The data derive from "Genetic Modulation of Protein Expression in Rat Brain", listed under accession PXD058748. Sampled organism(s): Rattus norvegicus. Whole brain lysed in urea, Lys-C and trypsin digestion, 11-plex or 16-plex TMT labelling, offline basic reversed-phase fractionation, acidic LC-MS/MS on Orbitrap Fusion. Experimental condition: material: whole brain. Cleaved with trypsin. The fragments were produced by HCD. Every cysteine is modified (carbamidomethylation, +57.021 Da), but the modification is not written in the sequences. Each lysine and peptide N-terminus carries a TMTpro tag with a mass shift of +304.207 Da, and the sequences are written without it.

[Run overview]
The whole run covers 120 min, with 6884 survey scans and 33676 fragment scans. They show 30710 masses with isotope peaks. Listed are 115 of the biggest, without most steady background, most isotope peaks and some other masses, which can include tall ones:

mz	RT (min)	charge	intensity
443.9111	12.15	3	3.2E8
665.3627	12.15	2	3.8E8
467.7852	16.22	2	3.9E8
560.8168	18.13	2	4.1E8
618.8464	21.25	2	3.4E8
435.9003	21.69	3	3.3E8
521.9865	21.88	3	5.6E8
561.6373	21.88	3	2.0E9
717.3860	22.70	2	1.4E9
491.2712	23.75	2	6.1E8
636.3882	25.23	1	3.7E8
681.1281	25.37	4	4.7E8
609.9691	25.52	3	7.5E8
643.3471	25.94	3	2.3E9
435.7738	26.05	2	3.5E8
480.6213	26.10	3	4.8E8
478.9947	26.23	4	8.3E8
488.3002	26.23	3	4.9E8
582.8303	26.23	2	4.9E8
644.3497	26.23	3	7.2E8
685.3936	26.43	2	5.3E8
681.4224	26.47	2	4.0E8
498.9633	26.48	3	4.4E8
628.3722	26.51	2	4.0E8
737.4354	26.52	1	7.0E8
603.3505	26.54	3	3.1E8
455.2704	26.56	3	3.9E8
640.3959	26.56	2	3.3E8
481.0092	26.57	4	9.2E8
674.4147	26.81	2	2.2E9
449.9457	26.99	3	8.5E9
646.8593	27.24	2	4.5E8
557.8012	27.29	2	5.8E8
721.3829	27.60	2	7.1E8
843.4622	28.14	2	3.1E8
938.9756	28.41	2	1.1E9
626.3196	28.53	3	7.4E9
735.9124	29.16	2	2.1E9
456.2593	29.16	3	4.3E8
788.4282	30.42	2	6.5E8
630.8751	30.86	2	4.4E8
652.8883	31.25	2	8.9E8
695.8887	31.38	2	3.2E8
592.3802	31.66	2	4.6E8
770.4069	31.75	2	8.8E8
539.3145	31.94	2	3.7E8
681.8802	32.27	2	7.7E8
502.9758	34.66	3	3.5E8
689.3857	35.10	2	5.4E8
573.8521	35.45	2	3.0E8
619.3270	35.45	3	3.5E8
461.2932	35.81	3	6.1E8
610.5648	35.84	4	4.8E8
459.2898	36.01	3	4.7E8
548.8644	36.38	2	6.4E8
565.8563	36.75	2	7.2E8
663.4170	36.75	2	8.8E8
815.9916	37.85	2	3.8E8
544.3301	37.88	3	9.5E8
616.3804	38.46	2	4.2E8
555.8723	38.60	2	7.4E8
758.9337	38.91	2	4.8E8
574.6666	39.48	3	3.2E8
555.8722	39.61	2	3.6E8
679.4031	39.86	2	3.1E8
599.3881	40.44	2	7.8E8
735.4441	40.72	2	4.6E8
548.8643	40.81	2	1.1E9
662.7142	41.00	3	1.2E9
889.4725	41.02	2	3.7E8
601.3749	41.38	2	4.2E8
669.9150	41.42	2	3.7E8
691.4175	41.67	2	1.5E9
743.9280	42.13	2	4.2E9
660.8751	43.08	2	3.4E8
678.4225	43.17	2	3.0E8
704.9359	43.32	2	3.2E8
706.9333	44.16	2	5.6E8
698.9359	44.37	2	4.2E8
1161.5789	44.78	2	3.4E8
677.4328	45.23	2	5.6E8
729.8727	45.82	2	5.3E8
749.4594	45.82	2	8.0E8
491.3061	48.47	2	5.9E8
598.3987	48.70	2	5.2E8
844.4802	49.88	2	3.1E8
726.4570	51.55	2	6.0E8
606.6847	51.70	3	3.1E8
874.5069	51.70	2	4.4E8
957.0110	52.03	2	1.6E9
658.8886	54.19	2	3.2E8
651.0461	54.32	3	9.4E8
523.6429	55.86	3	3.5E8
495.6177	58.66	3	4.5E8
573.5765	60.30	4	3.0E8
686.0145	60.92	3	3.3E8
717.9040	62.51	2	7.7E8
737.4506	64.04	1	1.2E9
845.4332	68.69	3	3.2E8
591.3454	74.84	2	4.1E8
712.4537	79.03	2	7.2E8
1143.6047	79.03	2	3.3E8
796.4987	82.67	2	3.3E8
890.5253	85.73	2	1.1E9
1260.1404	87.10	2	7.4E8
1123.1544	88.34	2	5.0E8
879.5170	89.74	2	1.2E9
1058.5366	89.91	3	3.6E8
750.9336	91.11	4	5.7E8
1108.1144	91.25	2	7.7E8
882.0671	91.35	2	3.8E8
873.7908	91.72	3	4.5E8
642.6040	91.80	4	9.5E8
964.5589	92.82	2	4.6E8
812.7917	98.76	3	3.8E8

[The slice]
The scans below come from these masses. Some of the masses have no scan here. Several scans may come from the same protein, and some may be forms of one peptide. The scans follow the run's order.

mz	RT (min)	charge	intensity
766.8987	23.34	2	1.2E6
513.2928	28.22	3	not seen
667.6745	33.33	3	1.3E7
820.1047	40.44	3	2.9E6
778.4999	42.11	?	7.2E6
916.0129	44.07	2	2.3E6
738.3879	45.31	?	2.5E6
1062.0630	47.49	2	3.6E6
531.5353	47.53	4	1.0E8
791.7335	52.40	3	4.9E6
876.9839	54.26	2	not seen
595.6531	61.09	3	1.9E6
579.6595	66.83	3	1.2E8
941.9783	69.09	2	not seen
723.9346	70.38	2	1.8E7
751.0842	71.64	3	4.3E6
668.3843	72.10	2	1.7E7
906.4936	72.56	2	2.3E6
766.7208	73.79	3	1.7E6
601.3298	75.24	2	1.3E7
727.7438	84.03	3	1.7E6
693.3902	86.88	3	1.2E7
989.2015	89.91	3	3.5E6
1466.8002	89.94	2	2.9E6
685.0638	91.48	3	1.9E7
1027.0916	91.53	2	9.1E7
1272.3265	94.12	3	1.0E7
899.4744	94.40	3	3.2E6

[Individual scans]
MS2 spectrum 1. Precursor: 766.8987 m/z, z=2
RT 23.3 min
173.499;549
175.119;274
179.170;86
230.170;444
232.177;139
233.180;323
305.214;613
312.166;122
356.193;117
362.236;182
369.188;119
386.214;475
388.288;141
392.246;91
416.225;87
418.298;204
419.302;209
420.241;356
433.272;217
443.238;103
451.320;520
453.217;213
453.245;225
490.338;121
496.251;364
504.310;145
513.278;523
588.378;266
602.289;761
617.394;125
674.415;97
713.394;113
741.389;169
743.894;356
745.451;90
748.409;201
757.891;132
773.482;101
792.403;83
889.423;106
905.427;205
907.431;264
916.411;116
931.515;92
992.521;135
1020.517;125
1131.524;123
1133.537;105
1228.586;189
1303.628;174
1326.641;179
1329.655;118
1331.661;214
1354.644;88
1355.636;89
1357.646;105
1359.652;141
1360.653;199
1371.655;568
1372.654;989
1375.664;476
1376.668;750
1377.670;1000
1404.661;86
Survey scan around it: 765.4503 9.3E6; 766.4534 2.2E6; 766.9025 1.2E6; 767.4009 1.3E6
Potential peptides: {"GAALGAADSEGPGR": 0.99}
Assignments:
602.289	y6
305.214	intact tag
386.214	y4
175.119	y1
433.272	b2
362.236	b1
504.310	b3
757.891	prec-H2O(2+)
617.394	b4
312.166	y3-NH3
369.188	y4-NH3
916.411	y10
674.415	b5
931.515	b8
745.451	b6

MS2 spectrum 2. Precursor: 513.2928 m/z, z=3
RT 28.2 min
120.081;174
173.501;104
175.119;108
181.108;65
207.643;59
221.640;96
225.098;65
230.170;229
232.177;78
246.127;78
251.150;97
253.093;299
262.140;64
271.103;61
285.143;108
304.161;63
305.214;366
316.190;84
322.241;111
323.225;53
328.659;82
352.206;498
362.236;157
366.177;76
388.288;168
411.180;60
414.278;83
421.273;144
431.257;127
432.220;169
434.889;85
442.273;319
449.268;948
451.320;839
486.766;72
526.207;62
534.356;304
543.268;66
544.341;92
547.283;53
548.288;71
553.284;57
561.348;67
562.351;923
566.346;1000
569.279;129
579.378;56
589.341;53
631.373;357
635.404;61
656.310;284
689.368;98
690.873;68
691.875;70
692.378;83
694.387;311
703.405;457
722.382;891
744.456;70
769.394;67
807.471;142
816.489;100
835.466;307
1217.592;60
Potential peptides: {"GSICLHDK": 0.99}
Assignments:
566.346	y2
449.268	b2
562.351	b3
722.382	b4
451.320	y1
352.206	y3(2+)
703.405	y3
305.214	intact tag
694.387	a4
835.466	b5
534.356	a3
253.093	HD internal
362.236	b1
421.273	a2
807.471	a5
431.257	b2-H2O
816.489	y4
251.150	LH internal
544.341	b3-H2O
366.177	LHD internal
486.766	b6(2+)
225.098	HD-CO internal
526.207	CLHD internal
411.180	CLH internal

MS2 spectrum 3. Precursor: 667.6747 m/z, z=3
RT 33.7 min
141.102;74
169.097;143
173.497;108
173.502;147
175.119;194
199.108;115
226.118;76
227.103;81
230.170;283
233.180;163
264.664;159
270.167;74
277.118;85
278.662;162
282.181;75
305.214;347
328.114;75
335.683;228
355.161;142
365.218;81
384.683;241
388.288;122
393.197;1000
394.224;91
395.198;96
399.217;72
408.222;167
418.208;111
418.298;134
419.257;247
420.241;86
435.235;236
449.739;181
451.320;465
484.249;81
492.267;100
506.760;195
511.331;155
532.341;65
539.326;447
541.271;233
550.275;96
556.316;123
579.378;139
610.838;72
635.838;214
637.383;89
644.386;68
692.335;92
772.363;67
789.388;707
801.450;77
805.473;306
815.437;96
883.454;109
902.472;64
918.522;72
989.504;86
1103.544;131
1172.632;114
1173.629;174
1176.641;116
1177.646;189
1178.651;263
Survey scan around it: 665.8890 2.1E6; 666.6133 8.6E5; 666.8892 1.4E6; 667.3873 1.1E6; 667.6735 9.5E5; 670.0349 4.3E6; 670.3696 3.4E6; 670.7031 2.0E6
Potential peptides: {"NHNDLNSLPQEPYR": 0.99}
Assignments:
393.197	b4(2+)
789.388	y6
305.214	intact tag
419.257	b1
384.683	b4-NH3(2+)
435.235	y3
541.271	b7-H2O(2+)
335.683	b3(2+)
506.760	b6(2+)
175.119	y1
449.739	b5(2+)
278.662	b2(2+)
355.161	PQE internal
1103.544	y9
556.316	b2
199.108	EP-CO internal
418.208	y3-NH3
395.198	y6(2+)
550.275	b7(2+)
692.335	y5
989.504	y8
227.103	EP internal
226.118	PQ internal
772.363	y6-NH3
902.472	y7

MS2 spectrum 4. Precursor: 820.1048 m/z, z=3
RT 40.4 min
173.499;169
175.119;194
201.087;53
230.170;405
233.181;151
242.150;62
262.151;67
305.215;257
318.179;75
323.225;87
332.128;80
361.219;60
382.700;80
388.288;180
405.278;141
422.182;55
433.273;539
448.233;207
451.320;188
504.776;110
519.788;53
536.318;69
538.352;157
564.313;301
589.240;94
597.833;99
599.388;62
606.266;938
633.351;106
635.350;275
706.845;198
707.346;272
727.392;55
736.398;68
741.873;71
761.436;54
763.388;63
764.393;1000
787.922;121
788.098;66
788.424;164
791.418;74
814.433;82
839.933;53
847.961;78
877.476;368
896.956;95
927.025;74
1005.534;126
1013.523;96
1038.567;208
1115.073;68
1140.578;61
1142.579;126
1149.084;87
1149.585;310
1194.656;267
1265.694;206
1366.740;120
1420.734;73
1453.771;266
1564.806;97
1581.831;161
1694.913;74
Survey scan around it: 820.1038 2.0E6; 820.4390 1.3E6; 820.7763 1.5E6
Potential peptides: {"QMAEIQSTAGVKPSCSR": 0.99}
Assignments:
764.393	b4
606.266	y5
433.273	b1
877.476	b5
564.313	b2
635.350	b3
1194.656	y8
1453.771	y11
305.215	intact tag
1038.567	y6
1265.694	y9
175.119	y1
1581.831	y12
405.278	a1
1005.534	b6
1366.740	y10
633.351	y9(2+)
597.833	y8(2+)
1564.806	y12-NH3
1013.523	y16(2+)
589.240	y5-NH3
814.433	prec-NH3(3+)
332.128	MAE internal
847.961	y13(2+)
1694.913	y13
927.025	b12(2+)
791.418	y12(2+)
1420.734	b11
536.318	a2
736.398	a4
262.151	y2
242.150	IQ internal
727.392	y11(2+)
422.182	y3
201.087	AE internal
519.788	y6(2+)

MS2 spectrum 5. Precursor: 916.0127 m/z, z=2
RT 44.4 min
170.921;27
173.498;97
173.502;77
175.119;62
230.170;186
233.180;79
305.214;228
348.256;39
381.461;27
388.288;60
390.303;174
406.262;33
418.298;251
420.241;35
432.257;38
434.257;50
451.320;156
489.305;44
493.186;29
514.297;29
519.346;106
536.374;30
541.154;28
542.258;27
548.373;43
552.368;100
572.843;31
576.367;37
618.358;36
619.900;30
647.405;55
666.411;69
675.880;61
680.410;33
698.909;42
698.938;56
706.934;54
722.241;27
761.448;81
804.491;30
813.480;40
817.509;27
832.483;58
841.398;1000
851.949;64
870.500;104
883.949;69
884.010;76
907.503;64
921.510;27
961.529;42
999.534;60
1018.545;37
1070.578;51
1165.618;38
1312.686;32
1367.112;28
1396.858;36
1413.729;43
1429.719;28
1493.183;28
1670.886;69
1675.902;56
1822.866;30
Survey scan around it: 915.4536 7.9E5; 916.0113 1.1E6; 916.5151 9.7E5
Potential peptides: {"ITQNAEGFNTK": 0.99}
Assignments:
418.298	b1
305.214	intact tag
390.303	a1
451.320	y1
519.346	b2
870.500	y5
552.368	y2
761.448	b4
666.411	y3
907.503	prec-NH3(2+)
999.534	y6
832.483	b5
647.405	b3
1070.578	y7
1413.729	y10
961.529	b6
813.480	y4
1165.618	b8
1018.545	b7
1312.686	y9
804.491	a5

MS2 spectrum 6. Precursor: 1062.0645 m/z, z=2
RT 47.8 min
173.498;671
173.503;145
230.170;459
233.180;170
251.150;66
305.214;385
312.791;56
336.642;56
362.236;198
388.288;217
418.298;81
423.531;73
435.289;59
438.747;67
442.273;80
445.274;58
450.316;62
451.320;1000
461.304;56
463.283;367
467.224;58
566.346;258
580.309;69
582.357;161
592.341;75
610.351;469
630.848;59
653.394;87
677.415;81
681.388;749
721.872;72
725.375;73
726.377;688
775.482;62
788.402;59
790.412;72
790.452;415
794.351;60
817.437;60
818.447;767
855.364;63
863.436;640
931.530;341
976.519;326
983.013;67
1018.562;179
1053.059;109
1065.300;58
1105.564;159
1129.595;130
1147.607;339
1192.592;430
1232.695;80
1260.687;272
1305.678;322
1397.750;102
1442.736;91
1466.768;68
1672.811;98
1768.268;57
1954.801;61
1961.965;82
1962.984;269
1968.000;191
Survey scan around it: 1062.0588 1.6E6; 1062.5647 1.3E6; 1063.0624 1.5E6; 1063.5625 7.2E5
Potential peptides: {"GTFAHLSELHCDK": 0.99}
Assignments:
451.320	y1
818.447	b5
681.388	b4
726.377	y3
863.436	y4
610.351	b3
1192.592	y7
790.452	a5
305.214	intact tag
463.283	b2
931.530	b6
1147.607	b8
976.519	y5
1305.678	y8
1260.687	b9
566.346	y2
362.236	b1
1018.562	b7
582.357	a3
1105.564	y6
1129.595	b8-H2O
1053.059	prec-H2O(2+)
1397.750	b10
1672.811	b12
1442.736	y9
653.394	a4
1232.695	a9
592.341	b3-H2O
721.872	y9(2+)
251.150	HL internal
435.289	a2
630.848	b9(2+)
467.224	HLSE internal
445.274	b2-H2O

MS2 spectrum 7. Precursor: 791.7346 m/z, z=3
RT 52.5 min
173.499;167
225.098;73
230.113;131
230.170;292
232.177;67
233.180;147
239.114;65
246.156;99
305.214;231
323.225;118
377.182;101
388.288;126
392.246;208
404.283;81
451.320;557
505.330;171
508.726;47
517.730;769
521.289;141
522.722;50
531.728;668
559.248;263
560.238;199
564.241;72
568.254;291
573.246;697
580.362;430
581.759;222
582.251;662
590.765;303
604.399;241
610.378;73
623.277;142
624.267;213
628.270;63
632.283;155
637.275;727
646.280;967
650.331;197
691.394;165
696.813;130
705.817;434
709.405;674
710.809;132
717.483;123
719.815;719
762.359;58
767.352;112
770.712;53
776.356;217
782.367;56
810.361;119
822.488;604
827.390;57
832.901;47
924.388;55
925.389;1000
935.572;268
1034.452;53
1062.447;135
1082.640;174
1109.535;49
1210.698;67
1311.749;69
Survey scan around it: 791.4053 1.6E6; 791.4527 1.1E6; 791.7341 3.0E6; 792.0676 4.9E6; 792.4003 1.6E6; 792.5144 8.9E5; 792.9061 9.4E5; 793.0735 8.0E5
Potential peptides: {"SEECDHTQFLIEEK": 0.99}
Assignments:
925.389	b5
646.280	b8(2+)
637.275	b8-H2O(2+)
719.815	b9(2+)
573.246	b7-H2O(2+)
709.405	y3
531.728	b6(2+)
582.251	b7(2+)
822.488	y4
451.320	y1
580.362	y2
935.572	y5
305.214	intact tag
776.356	b10(2+)
392.246	b1
650.331	b3
1082.640	y6
691.394	y3-H2O
521.289	b2
1062.447	b6
710.809	b9-H2O(2+)
230.113	TQ internal
810.361	b4
767.352	b10-H2O(2+)
377.182	TQF internal
1311.749	y8
1210.698	y7
239.114	HT internal
782.367	a4
1034.452	a6
522.722	b6-H2O(2+)
832.901	b11(2+)

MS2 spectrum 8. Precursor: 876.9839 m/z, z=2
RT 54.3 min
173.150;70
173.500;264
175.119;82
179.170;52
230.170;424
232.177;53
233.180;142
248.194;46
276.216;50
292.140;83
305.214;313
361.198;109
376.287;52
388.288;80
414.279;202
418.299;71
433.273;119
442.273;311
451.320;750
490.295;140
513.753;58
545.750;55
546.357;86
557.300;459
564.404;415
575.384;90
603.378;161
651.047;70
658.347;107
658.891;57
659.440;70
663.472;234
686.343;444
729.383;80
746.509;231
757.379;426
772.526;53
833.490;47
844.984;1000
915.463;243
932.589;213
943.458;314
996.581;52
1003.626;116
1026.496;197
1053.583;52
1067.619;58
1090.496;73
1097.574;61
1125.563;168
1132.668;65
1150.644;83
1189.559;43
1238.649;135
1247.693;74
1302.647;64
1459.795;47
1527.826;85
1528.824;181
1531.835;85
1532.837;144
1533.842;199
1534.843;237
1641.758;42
Potential peptides: {"HDEAWM[Oxidation]VLK": 0.99}
Assignments:
844.984	prec-CH4SO(2+)
451.320	y1
557.300	b2
686.343	b3
757.379	b4
564.404	y2
943.458	b5
305.214	intact tag
442.273	b1
915.463	a5
663.472	y3
746.509	y4-CH4SO
932.589	y5-CH4SO
414.279	a1
1026.496	b6-CH4SO
1125.563	b7-CH4SO
1238.649	b8-CH4SO
1003.626	y6-CH4SO
658.347	a3
729.383	a4
1247.693	y8-CH4SO
1090.496	b6
1132.668	y7-CH4SO
1302.647	b8
1067.619	y6
545.750	b6(2+)
996.581	y5
1189.559	b7

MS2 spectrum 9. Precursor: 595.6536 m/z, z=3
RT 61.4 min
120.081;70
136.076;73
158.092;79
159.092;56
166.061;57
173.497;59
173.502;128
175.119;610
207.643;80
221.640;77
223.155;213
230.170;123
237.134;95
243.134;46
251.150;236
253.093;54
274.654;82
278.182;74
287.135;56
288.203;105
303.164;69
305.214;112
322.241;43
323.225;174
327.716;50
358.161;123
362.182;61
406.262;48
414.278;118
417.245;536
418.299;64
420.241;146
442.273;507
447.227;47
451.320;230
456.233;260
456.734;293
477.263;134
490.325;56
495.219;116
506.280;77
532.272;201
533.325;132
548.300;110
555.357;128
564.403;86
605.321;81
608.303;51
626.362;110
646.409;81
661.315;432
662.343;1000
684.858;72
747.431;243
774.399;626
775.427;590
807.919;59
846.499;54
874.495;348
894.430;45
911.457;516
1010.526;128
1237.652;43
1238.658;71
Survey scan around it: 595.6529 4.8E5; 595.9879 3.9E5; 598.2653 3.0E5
Potential peptides: {"DGAGGLVHLEDLER": 0.99}
Assignments:
662.343	b5
774.399	y6
175.119	y1
775.427	b6
417.245	y3
911.457	y7
661.315	y5
874.495	b7
456.734	y7(2+)+i
456.233	y7(2+)
747.431	a6
251.150	HL internal
223.155	HL-CO internal
532.272	y4
420.241	b1
477.263	b2
1010.526	y8
358.161	LED internal
495.219	HLED internal
305.214	intact tag
548.300	b3
237.134	VH internal
605.321	b4
158.092	y1-NH3
506.280	b8(2+)
684.858	b11(2+)
287.135	y2-NH3
846.499	a7
447.227	y7-H2O(2+)
243.134	LE internal
894.430	y7-NH3
1237.652	y11

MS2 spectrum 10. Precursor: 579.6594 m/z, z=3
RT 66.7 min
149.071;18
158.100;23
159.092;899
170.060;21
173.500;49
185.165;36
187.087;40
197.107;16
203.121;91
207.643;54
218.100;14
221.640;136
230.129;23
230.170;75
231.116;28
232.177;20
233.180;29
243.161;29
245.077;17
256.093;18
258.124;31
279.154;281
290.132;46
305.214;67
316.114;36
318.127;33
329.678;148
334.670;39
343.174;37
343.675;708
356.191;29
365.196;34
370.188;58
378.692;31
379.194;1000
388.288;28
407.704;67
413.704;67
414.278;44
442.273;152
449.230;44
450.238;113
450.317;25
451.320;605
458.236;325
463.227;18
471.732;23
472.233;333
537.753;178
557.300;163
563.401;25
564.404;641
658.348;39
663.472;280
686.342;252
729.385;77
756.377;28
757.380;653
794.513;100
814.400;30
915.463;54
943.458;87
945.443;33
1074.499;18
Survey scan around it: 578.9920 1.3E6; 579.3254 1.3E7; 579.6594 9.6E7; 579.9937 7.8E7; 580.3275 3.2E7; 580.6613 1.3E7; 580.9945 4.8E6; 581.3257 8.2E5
Compared with scan 8, this peptide measures about 16.00 Da lighter. Shared peaks include scan 8's b1, b2, b3, b4, b5, y1, y2 and y3. Shifted by that mass, divided by the ion's charge: that scan's b6 to 1074.499, b6(2+) to 537.753.
Potential peptides: {"HDEAWMVLK": 0.99}
Assignments:
379.194	b4(2+)
159.092	imm W
343.675	b3(2+)
757.380	b4
564.404	y2
451.320	y1
472.233	b5(2+)
279.154	b2(2+)
663.472	y3
686.342	b3
537.753	b6(2+)
557.300	b2
442.273	b1
221.640	b1(2+)
794.513	y4
203.121	MV-CO internal
943.458	b5
729.385	a4
305.214	intact tag
370.188	b4-H2O(2+)
915.463	a5
290.132	WM-CO internal
414.278	a1
658.348	a3
334.670	b3-H2O(2+)
316.114	DEA internal
318.127	WM internal
258.124	AW internal
231.116	MV internal
230.129	AW-CO internal
1074.499	b6
463.227	b5-H2O(2+)
245.077	DE internal

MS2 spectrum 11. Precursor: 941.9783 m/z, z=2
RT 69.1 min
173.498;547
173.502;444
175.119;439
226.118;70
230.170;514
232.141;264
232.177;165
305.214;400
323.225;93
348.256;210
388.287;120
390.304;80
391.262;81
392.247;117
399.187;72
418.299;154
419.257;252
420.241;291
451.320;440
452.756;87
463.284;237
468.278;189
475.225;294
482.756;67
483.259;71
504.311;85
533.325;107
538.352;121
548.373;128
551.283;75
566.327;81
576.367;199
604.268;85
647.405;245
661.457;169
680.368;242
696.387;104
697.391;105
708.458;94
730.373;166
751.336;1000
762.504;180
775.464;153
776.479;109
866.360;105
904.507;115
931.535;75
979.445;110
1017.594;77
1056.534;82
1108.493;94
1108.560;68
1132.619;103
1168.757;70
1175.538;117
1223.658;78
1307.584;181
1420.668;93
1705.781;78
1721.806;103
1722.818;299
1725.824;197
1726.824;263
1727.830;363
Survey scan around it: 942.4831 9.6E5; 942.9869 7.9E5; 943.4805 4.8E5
Potential peptides: {"GTLAQELDFENEGR": 0.99}
Assignments:
751.336	y6
175.119	y1
305.214	intact tag
475.225	y4
232.141	y2
647.405	b4
463.284	b2
576.367	b3
1307.584	y11
775.464	b5
548.373	a3
904.507	b6
979.445	y8
866.360	y7
1132.619	b8
1108.493	y9
1420.668	y12
604.268	y5
1017.594	b7

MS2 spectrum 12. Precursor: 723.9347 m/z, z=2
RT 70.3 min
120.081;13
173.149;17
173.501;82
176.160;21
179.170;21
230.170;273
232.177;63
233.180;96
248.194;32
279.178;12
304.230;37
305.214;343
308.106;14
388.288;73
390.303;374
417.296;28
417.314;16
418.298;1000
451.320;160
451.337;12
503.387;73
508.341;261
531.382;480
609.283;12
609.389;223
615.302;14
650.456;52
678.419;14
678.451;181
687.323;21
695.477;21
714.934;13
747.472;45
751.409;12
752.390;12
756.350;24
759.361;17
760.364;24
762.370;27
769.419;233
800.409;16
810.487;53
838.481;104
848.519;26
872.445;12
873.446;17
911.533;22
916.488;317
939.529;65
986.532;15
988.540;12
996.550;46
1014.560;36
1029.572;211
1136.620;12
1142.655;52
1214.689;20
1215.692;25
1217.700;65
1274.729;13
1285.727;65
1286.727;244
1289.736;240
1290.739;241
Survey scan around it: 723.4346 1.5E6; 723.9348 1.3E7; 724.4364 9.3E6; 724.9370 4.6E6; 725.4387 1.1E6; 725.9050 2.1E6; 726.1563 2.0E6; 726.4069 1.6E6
Potential peptides: {"LIFCTGK": 0.55, "LLFCTGK": 0.40}
Leucine and isoleucine cannot be told apart here.
Assignments, taking the likeliest candidate:
418.298	b1
531.382	b2
390.303	a1
305.214	intact tag
916.488	y5
508.341	y2
769.419	y4
609.389	y3
1029.572	y6
678.451	b3
451.320	y1
838.481	b4
503.387	a2
939.529	b5
810.487	a4
650.456	a3
996.550	b6
911.533	a5
308.106	FC internal
120.081	imm F
714.934	prec-H2O(2+)
752.390	y4-NH3
751.409	y4-H2O

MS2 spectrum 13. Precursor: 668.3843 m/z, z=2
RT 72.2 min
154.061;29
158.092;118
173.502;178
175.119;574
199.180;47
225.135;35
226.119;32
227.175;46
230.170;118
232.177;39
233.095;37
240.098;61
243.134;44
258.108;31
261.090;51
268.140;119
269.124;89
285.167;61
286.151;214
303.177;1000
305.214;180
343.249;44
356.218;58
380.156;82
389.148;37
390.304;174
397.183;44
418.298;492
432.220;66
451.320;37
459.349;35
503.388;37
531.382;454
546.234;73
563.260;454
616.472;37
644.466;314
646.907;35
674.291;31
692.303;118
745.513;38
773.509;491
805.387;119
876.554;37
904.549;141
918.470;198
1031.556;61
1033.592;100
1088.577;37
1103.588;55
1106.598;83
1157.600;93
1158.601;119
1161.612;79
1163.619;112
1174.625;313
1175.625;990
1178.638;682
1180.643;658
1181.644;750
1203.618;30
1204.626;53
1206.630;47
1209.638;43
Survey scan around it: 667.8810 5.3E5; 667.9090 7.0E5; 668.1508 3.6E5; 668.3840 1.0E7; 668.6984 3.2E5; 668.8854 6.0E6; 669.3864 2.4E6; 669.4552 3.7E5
Potential peptides: {"LLIEMEQR": 0.99}
Assignments:
303.177	y2
175.119	y1
418.298	b1
773.509	b4
531.382	b2
563.260	y4
644.466	b3
286.151	y2-NH3
918.470	y7
305.214	intact tag
390.304	a1
904.549	b5
805.387	y6
158.092	y1-NH3
692.303	y5
1033.592	b6
546.234	y4-NH3
432.220	y3
240.098	EQ-H2O internal
285.167	y2-H2O
356.218	LIE internal
261.090	EM internal
199.180	LI-CO internal
227.175	LI internal
243.134	IE internal
745.513	a4
503.388	a2
876.554	a5
233.095	EM-CO internal
616.472	a3
389.148	MEQ internal
674.291	y5-H2O
258.108	EQ internal

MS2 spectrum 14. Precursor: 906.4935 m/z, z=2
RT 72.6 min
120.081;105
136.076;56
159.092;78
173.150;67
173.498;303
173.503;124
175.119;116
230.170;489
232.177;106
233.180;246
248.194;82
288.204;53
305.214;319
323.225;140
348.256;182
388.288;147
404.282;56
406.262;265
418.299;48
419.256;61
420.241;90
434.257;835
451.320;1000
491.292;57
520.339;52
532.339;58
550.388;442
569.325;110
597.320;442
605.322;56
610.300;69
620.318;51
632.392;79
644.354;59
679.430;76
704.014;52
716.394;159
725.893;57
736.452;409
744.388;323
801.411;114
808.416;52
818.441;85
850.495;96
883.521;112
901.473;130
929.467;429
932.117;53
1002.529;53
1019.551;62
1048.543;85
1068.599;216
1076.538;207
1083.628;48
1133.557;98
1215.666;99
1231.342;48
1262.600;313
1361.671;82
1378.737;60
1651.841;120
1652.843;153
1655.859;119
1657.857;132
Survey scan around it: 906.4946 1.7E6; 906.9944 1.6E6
Potential peptides: {"EYFGQFGEVK": 0.99}
Assignments:
451.320	y1
434.257	b1
550.388	y2
597.320	b2
929.467	b5
736.452	y4
744.388	b3
305.214	intact tag
1262.600	b8
406.262	a1
1068.599	y7
1076.538	b6
716.394	a3
901.473	a5
801.411	b4
883.521	y5
569.325	a2
120.081	imm F
1215.666	y8
1133.557	b7
1048.543	a6
1361.671	b9
679.430	y3
1378.737	y9
136.076	imm Y

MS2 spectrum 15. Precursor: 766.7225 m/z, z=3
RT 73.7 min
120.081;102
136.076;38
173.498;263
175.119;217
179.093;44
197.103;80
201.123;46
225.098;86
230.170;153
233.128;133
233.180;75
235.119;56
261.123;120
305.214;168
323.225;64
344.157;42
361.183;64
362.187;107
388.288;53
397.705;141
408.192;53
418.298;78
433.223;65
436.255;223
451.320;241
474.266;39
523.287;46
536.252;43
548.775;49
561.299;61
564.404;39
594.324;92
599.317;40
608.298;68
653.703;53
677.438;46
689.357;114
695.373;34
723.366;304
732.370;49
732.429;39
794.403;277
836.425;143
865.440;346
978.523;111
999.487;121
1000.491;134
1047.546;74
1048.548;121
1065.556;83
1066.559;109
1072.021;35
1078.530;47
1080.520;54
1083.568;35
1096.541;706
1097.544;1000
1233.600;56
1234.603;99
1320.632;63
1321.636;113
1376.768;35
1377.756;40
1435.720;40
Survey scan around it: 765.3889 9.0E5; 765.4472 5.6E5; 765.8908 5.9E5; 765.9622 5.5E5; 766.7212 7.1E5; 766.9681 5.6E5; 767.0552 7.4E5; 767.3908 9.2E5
Potential peptides: {"MSAEAALSHPYFQSLGER": 0.99}
Assignments:
1096.541	y9
865.440	b6
723.366	b4
794.403	b5
436.255	b1
175.119	y1
305.214	intact tag
836.425	y7
1000.491	y8+i
233.128	PY-CO internal
999.487	y8
261.123	PY internal
689.357	y6
978.523	b7
1066.559	b8+i
120.081	imm F
594.324	b3
225.098	SH internal
1065.556	b8
197.103	SH-CO internal
1047.546	b8-H2O
608.298	y10-H2O(2+)
361.183	y3
1320.632	y11
561.299	y5
235.119	HP internal
1233.600	y10
408.192	PYF internal
548.775	y9(2+)
1078.530	y9-H2O
523.287	b2
201.123	LS internal
536.252	PYFQ internal
344.157	y3-NH3
474.266	y4
136.076	imm Y
695.373	a4

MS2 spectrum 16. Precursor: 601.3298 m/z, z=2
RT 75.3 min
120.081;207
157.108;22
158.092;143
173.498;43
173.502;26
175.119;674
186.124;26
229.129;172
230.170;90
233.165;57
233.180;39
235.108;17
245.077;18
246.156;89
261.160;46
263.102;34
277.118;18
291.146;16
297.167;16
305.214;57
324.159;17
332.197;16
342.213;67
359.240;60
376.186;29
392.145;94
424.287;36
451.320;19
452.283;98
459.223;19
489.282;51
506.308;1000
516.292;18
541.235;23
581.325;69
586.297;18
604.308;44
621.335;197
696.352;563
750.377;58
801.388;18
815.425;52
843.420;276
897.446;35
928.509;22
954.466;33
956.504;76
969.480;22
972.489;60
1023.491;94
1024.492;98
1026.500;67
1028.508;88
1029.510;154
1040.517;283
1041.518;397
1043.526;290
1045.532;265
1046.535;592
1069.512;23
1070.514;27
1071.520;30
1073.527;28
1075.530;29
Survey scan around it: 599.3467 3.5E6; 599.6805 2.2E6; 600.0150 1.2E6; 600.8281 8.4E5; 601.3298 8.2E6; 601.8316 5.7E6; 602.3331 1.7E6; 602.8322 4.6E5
Potential peptides: {"FEDFLAR": 0.99}
Assignments:
506.308	y4
175.119	y1
696.352	b3
843.420	b4
120.081	imm F
621.335	y5
229.129	y2-NH3
158.092	y1-NH3
452.283	b1
392.145	EDF internal
246.156	y2
956.504	b5
581.325	b2
342.213	y3-NH3
359.240	y3
750.377	y6
233.165	FL-CO internal
305.214	intact tag
815.425	a4
489.282	y4-NH3
261.160	FL internal
604.308	y5-NH3
424.287	a1
263.102	DF internal
376.186	DFL internal
157.108	y1-H2O
928.509	a5
245.077	ED internal
235.108	DF-CO internal
332.197	FLA internal

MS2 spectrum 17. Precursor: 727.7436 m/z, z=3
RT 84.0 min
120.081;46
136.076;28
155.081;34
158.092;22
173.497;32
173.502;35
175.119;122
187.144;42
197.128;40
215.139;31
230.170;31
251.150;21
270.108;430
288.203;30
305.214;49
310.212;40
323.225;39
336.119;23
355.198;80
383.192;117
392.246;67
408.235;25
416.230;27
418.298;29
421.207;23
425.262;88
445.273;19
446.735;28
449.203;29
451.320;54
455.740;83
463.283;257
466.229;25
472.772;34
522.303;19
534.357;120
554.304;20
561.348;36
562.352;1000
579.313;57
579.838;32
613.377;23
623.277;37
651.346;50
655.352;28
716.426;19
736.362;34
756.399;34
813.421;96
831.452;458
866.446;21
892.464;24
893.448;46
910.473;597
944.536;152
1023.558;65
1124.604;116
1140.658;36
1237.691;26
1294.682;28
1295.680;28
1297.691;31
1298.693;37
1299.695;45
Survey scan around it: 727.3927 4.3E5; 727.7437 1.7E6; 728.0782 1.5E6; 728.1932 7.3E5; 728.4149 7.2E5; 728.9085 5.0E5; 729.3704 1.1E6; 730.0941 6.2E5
Potential peptides: {"SAVPGDLLTLPGTTEHLR": 0.99}
Assignments:
562.352	b3
910.473	y8
831.452	b6
270.108	PGD internal
463.283	b2
944.536	b7
175.119	y1
534.357	a3
383.192	PGDL internal
1124.604	y10
813.421	y7
425.262	y3
455.740	y8(2+)
392.246	b1
1023.558	y9
305.214	intact tag
893.448	y8-NH3
187.144	LT-CO internal
197.128	VP internal
623.277	PGTTEH internal
1140.658	b9-H2O
155.081	PG internal
756.399	y6
215.139	LT internal
288.203	y2
446.735	y8-H2O(2+)
655.352	y5
1237.691	y11
408.235	y3-NH3
892.464	y8-H2O
158.092	y1-NH3
251.150	HL internal
554.304	y4
716.426	b5
445.273	b2-H2O

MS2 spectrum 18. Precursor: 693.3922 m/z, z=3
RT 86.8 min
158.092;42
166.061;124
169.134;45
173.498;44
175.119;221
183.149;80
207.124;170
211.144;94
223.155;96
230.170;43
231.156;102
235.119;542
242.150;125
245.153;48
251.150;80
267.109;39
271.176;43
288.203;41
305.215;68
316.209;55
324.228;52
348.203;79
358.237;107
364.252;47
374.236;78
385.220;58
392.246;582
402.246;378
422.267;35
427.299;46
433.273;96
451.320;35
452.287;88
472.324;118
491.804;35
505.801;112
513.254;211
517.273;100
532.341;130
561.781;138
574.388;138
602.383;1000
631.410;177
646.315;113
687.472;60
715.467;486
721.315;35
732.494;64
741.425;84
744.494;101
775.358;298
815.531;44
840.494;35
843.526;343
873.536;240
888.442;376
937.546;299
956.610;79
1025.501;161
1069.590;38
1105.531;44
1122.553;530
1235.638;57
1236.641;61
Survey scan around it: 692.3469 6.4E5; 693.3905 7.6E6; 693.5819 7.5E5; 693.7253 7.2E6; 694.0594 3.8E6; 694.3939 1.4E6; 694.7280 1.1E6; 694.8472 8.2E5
Potential peptides: {"SPLLQLPHIEEDNLR": 0.99}
Assignments:
602.383	b3
392.246	b1
235.119	PH internal
1122.553	y9
715.467	b4
402.246	y3
888.442	y7
843.526	b5
775.358	y6
175.119	y1
513.254	y8(2+)
207.124	PH-CO internal
1025.501	y8
561.781	y9(2+)
574.388	a3
242.150	LQ internal
646.315	y5
517.273	y4
223.155	HI-CO internal
211.144	PL internal
452.287	PLLQ internal
251.150	HI internal
183.149	PL-CO internal
348.203	LPH internal
956.610	b6
305.215	intact tag
1236.641	y10+i
687.472	a4
385.220	y3-NH3
1235.638	y10
324.228	PLL internal
364.252	a1
1105.531	y9-NH3
815.531	a5
271.176	y2-NH3
158.092	y1-NH3
288.203	y2
721.315	PHIEED internal

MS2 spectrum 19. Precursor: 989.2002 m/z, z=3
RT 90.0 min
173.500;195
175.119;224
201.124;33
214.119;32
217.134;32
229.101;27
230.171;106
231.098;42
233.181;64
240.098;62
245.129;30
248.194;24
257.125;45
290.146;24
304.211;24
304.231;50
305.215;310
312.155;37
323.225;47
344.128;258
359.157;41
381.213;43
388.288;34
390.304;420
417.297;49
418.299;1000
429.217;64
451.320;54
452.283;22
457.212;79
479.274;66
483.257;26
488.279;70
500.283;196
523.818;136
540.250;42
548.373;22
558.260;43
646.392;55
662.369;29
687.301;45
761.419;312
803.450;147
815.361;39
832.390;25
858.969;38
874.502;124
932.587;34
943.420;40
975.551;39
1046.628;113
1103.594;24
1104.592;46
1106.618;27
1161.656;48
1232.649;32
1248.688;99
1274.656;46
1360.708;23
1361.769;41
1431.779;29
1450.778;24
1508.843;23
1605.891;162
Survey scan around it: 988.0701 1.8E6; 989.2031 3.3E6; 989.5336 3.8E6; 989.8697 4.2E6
Potential peptides: {"IPMDITEQQPFLSDNKPLDR": 0.99}
Assignments:
418.299	b1
390.304	a1
761.419	b4
305.215	intact tag
344.128	PMD internal
175.119	y1
500.283	y4
1605.891	y11
803.450	y11(2+)
523.818	y6(2+)
874.502	b5
1046.628	y6
1248.688	y8
457.212	PMDI internal
646.392	b3
1161.656	y7
1274.656	y19(2+)
1104.592	b7
687.301	PMDITE internal
257.125	QQ internal
558.260	PMDIT internal
231.098	TE internal
1361.769	y9
359.157	TEQ internal
975.551	b6
858.969	y12-NH3(2+)
932.587	y5
201.124	LS internal
217.134	PF-CO internal
1232.649	b8
245.129	PF internal
229.101	PM internal
483.257	y4-NH3
290.146	y2
1360.708	b9
1508.843	y10

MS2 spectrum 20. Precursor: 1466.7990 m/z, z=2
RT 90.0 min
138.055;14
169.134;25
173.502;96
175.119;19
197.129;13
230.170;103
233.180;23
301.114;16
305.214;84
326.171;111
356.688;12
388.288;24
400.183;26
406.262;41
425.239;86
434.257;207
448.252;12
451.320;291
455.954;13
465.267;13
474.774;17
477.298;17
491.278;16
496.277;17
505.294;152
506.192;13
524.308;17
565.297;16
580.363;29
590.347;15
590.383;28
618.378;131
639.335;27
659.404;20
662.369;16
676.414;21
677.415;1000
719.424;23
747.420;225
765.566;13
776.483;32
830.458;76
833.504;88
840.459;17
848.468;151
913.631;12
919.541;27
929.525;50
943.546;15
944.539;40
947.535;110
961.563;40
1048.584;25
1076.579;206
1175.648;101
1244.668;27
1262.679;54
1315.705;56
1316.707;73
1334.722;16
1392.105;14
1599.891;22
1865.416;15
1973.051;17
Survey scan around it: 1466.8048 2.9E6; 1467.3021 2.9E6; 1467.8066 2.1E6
Potential peptides: {"EALETVEVSAPVEVVDQGVPEK": 0.99}
Assignments:
677.415	y3
451.320	y1
747.420	b4
434.257	b1
1076.579	b7
505.294	b2
848.468	b5
618.378	b3
326.171	PVE internal
947.535	b6
1175.648	b8
833.504	y5
425.239	PVEV internal
305.214	intact tag
830.458	b5-H2O
1316.707	b10-H2O+i
1315.705	b10-H2O
1262.679	b9
929.525	b6-H2O
406.262	a1
944.539	y6-NH3
961.563	y6
776.483	y4
580.363	y2
590.383	a3
1244.668	b9-H2O
639.335	PVEVVD internal
919.541	a6
400.183	VDQG internal
169.134	PV-CO internal
1048.584	a7
719.424	a4
1599.891	y12
659.404	y3-H2O
524.308	PVEVV internal
477.298	a2
301.114	DQG internal
943.546	y6-H2O
197.129	PV internal

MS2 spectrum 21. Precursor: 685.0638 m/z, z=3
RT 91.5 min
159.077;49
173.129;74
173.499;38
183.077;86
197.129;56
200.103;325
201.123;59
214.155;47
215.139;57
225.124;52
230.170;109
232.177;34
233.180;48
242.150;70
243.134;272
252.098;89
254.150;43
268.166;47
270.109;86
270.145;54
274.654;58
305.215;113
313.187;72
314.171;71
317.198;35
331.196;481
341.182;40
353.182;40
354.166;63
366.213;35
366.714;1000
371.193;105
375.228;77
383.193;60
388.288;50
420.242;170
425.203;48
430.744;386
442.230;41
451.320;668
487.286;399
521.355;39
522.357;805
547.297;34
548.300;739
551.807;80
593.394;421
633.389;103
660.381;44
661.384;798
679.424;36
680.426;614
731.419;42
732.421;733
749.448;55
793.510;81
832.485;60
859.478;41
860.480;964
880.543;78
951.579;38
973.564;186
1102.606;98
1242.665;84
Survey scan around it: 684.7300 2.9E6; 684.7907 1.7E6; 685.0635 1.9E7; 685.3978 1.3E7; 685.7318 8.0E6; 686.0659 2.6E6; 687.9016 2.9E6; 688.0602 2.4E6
Potential peptides: {"DQIAQLEASLSAAK": 0.99}
Assignments:
860.480	b5
522.357	y2
661.384	b3
548.300	b2
732.421	b4
451.320	y1
680.426	y4
593.394	y3
200.103	AQ internal
243.134	LE internal
973.564	b6
420.242	b1
305.215	intact tag
371.193	QLE internal
633.389	a3
1102.606	b7
1242.665	b9-H2O
793.510	y5
880.543	y6
173.129	SL-CO internal
313.187	QIA internal
314.171	LEA internal
242.150	QI internal
832.485	a5
201.123	SL internal
215.139	LE-CO internal
225.124	LE-H2O internal
159.077	AS internal
214.155	QI-CO internal
442.230	AQLE internal
353.182	QLE-H2O internal
951.579	y7

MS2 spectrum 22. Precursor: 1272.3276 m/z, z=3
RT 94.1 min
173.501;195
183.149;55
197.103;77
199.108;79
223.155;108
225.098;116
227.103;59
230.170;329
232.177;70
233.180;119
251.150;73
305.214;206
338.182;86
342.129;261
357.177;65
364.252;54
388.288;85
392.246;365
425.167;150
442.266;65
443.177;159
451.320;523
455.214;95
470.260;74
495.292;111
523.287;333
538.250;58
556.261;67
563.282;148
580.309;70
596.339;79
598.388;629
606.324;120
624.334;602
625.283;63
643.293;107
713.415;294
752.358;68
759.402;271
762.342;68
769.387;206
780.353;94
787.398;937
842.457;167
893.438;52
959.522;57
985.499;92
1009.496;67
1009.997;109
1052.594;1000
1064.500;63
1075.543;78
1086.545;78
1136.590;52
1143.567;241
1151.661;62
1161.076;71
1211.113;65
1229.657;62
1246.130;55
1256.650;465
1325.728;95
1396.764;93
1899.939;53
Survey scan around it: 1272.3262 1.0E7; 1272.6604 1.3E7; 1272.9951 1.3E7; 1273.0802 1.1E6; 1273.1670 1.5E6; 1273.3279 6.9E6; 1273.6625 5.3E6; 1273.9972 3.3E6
Potential peptides: {"SMTYPTTGIPEDTLSHIGNVASSVPLEDFK": 0.99}
Assignments:
1052.594	y6
787.398	b4
598.388	y2
624.334	b3
451.320	y1
1256.650	b9
392.246	b1
523.287	b2
713.415	y3
759.402	a4
342.129	PED internal
1143.567	b8
769.387	b4-H2O
305.214	intact tag
842.457	y4
443.177	PEDT internal
606.324	b3-H2O
225.098	SH internal
495.292	a2
1009.997	b16-H2O(2+)+i
223.155	HI-CO internal
643.293	PEDTLS internal
1325.728	y9
455.214	IPED internal
1396.764	y10
985.499	b6
338.182	LSH internal
596.339	a3
199.108	PT internal
1086.545	b7
197.103	SH-CO internal
470.260	PTTGI internal
251.150	HI internal
556.261	PEDTL internal
1009.496	b16-H2O(2+)
357.177	PTTG internal
1151.661	y7
227.103	PE internal
364.252	a1

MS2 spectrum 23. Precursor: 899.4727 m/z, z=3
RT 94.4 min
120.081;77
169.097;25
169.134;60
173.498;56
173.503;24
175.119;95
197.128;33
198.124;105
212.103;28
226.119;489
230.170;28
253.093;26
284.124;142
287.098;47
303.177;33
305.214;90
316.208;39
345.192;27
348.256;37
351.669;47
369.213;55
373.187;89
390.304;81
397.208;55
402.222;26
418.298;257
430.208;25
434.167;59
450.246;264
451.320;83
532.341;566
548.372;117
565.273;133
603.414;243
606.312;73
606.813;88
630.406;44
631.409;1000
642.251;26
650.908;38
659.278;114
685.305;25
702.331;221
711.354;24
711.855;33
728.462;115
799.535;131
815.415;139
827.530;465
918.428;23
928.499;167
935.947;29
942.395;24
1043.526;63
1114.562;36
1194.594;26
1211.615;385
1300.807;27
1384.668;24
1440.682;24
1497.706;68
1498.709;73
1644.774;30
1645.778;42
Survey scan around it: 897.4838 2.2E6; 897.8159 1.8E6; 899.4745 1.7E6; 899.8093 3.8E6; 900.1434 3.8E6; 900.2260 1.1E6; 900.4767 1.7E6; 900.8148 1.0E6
Potential peptides: {"INVPVPQFGGGDPADIIHDFQR": 0.99}
Assignments:
631.409	b3
532.341	b2
226.119	PQ internal
827.530	b5
1211.615	y10
450.246	y3
418.298	b1
603.414	a3
702.331	y5
928.499	y7
284.124	DPA internal
815.415	y6
565.273	y4
799.535	a5
728.462	b4
198.124	PQ-CO internal
175.119	y1
305.214	intact tag
373.187	PQF internal
606.813	y10(2+)+i
390.304	a1
120.081	imm F
1498.709	y14+i
606.312	y10(2+)
1497.706	y14
1043.526	y8
169.134	VP-CO internal
397.208	PADI internal
287.098	GGGD internal
351.669	y5(2+)
1645.778	y15+i
1114.562	y9
197.128	VP internal
303.177	y2
1644.774	y15
1194.594	y10-NH3
253.093	HD internal
169.097	PA internal
685.305	y5-NH3
430.208	PQFG internal
1440.682	y13

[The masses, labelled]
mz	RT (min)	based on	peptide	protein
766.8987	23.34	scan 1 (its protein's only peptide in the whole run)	GAALGAADSEGPGR	Hcn4 (rests on one peptide)
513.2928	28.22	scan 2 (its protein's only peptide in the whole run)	GSICLHDK	Mblac2 (rests on one peptide)
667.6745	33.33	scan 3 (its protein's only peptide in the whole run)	NHNDLNSLPQEPYR	Gaa (rests on one peptide)
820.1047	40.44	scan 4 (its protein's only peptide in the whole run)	QMAEIQSTAGVKPSCSR	Nrxn1 (rests on one peptide)
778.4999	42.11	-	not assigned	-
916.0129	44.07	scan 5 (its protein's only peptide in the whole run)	ITQNAEGFNTK	Atp8a2 (rests on one peptide)
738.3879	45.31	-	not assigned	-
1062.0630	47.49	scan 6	GTFAHLSELHCDK	Hbb (or a close relative)
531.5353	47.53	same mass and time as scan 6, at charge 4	GTFAHLSELHCDK	Hbb (or a close relative)
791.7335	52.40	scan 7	SEECDHTQFLIEEK	Gucy1b1
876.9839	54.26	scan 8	HDEAWM[Oxidation]VLK	Sv2a
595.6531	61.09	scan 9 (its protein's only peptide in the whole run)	DGAGGLVHLEDLER	Ssh1 (rests on one peptide)
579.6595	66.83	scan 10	HDEAWMVLK	Sv2a
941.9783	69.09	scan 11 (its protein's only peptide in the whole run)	GTLAQELDFENEGR	Adck5 (rests on one peptide)
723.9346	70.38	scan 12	LIFCTGK (I or L uncertain)	Ogdhl (or a close relative)
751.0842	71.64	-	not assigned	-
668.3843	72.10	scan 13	LLIEMEQR	Ckb
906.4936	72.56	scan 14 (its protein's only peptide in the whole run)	EYFGQFGEVK	Msi1 (rests on one peptide)
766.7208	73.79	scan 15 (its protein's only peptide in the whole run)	MSAEAALSHPYFQSLGER	Cdk18 (rests on one peptide)
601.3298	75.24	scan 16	FEDFLAR	Ogdhl
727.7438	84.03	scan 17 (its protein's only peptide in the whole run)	SAVPGDLLTLPGTTEHLR	Kti12 (rests on one peptide)
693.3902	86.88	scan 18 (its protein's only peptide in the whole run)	SPLLQLPHIEEDNLR	Sec63 (rests on one peptide)
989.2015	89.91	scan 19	IPMDITEQQPFLSDNKPLDR	Slc4a4
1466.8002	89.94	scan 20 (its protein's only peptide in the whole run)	EALETVEVSAPVEVVDQGVPEK	Eif5b (rests on one peptide)
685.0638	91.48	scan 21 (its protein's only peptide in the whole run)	DQIAQLEASLSAAK	Lmnb1 (rests on one peptide)
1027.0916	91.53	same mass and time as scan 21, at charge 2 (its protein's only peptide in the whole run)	DQIAQLEASLSAAK	Lmnb1 (rests on one peptide)
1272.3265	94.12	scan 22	SMTYPTTGIPEDTLSHIGNVASSVPLEDFK	Ogdhl
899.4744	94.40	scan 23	INVPVPQFGGGDPADIIHDFQR	Itm2c

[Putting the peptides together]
- Scans 12, 16 and 22: 3 peptides of 2-oxoglutarate dehydrogenase-like, mitochondrial (Ogdhl, D3ZQD3). These scans cover residues 251-257, 588-617 and 887-893 of its 1010 residues. 1 of the peptides could also come from a close relative.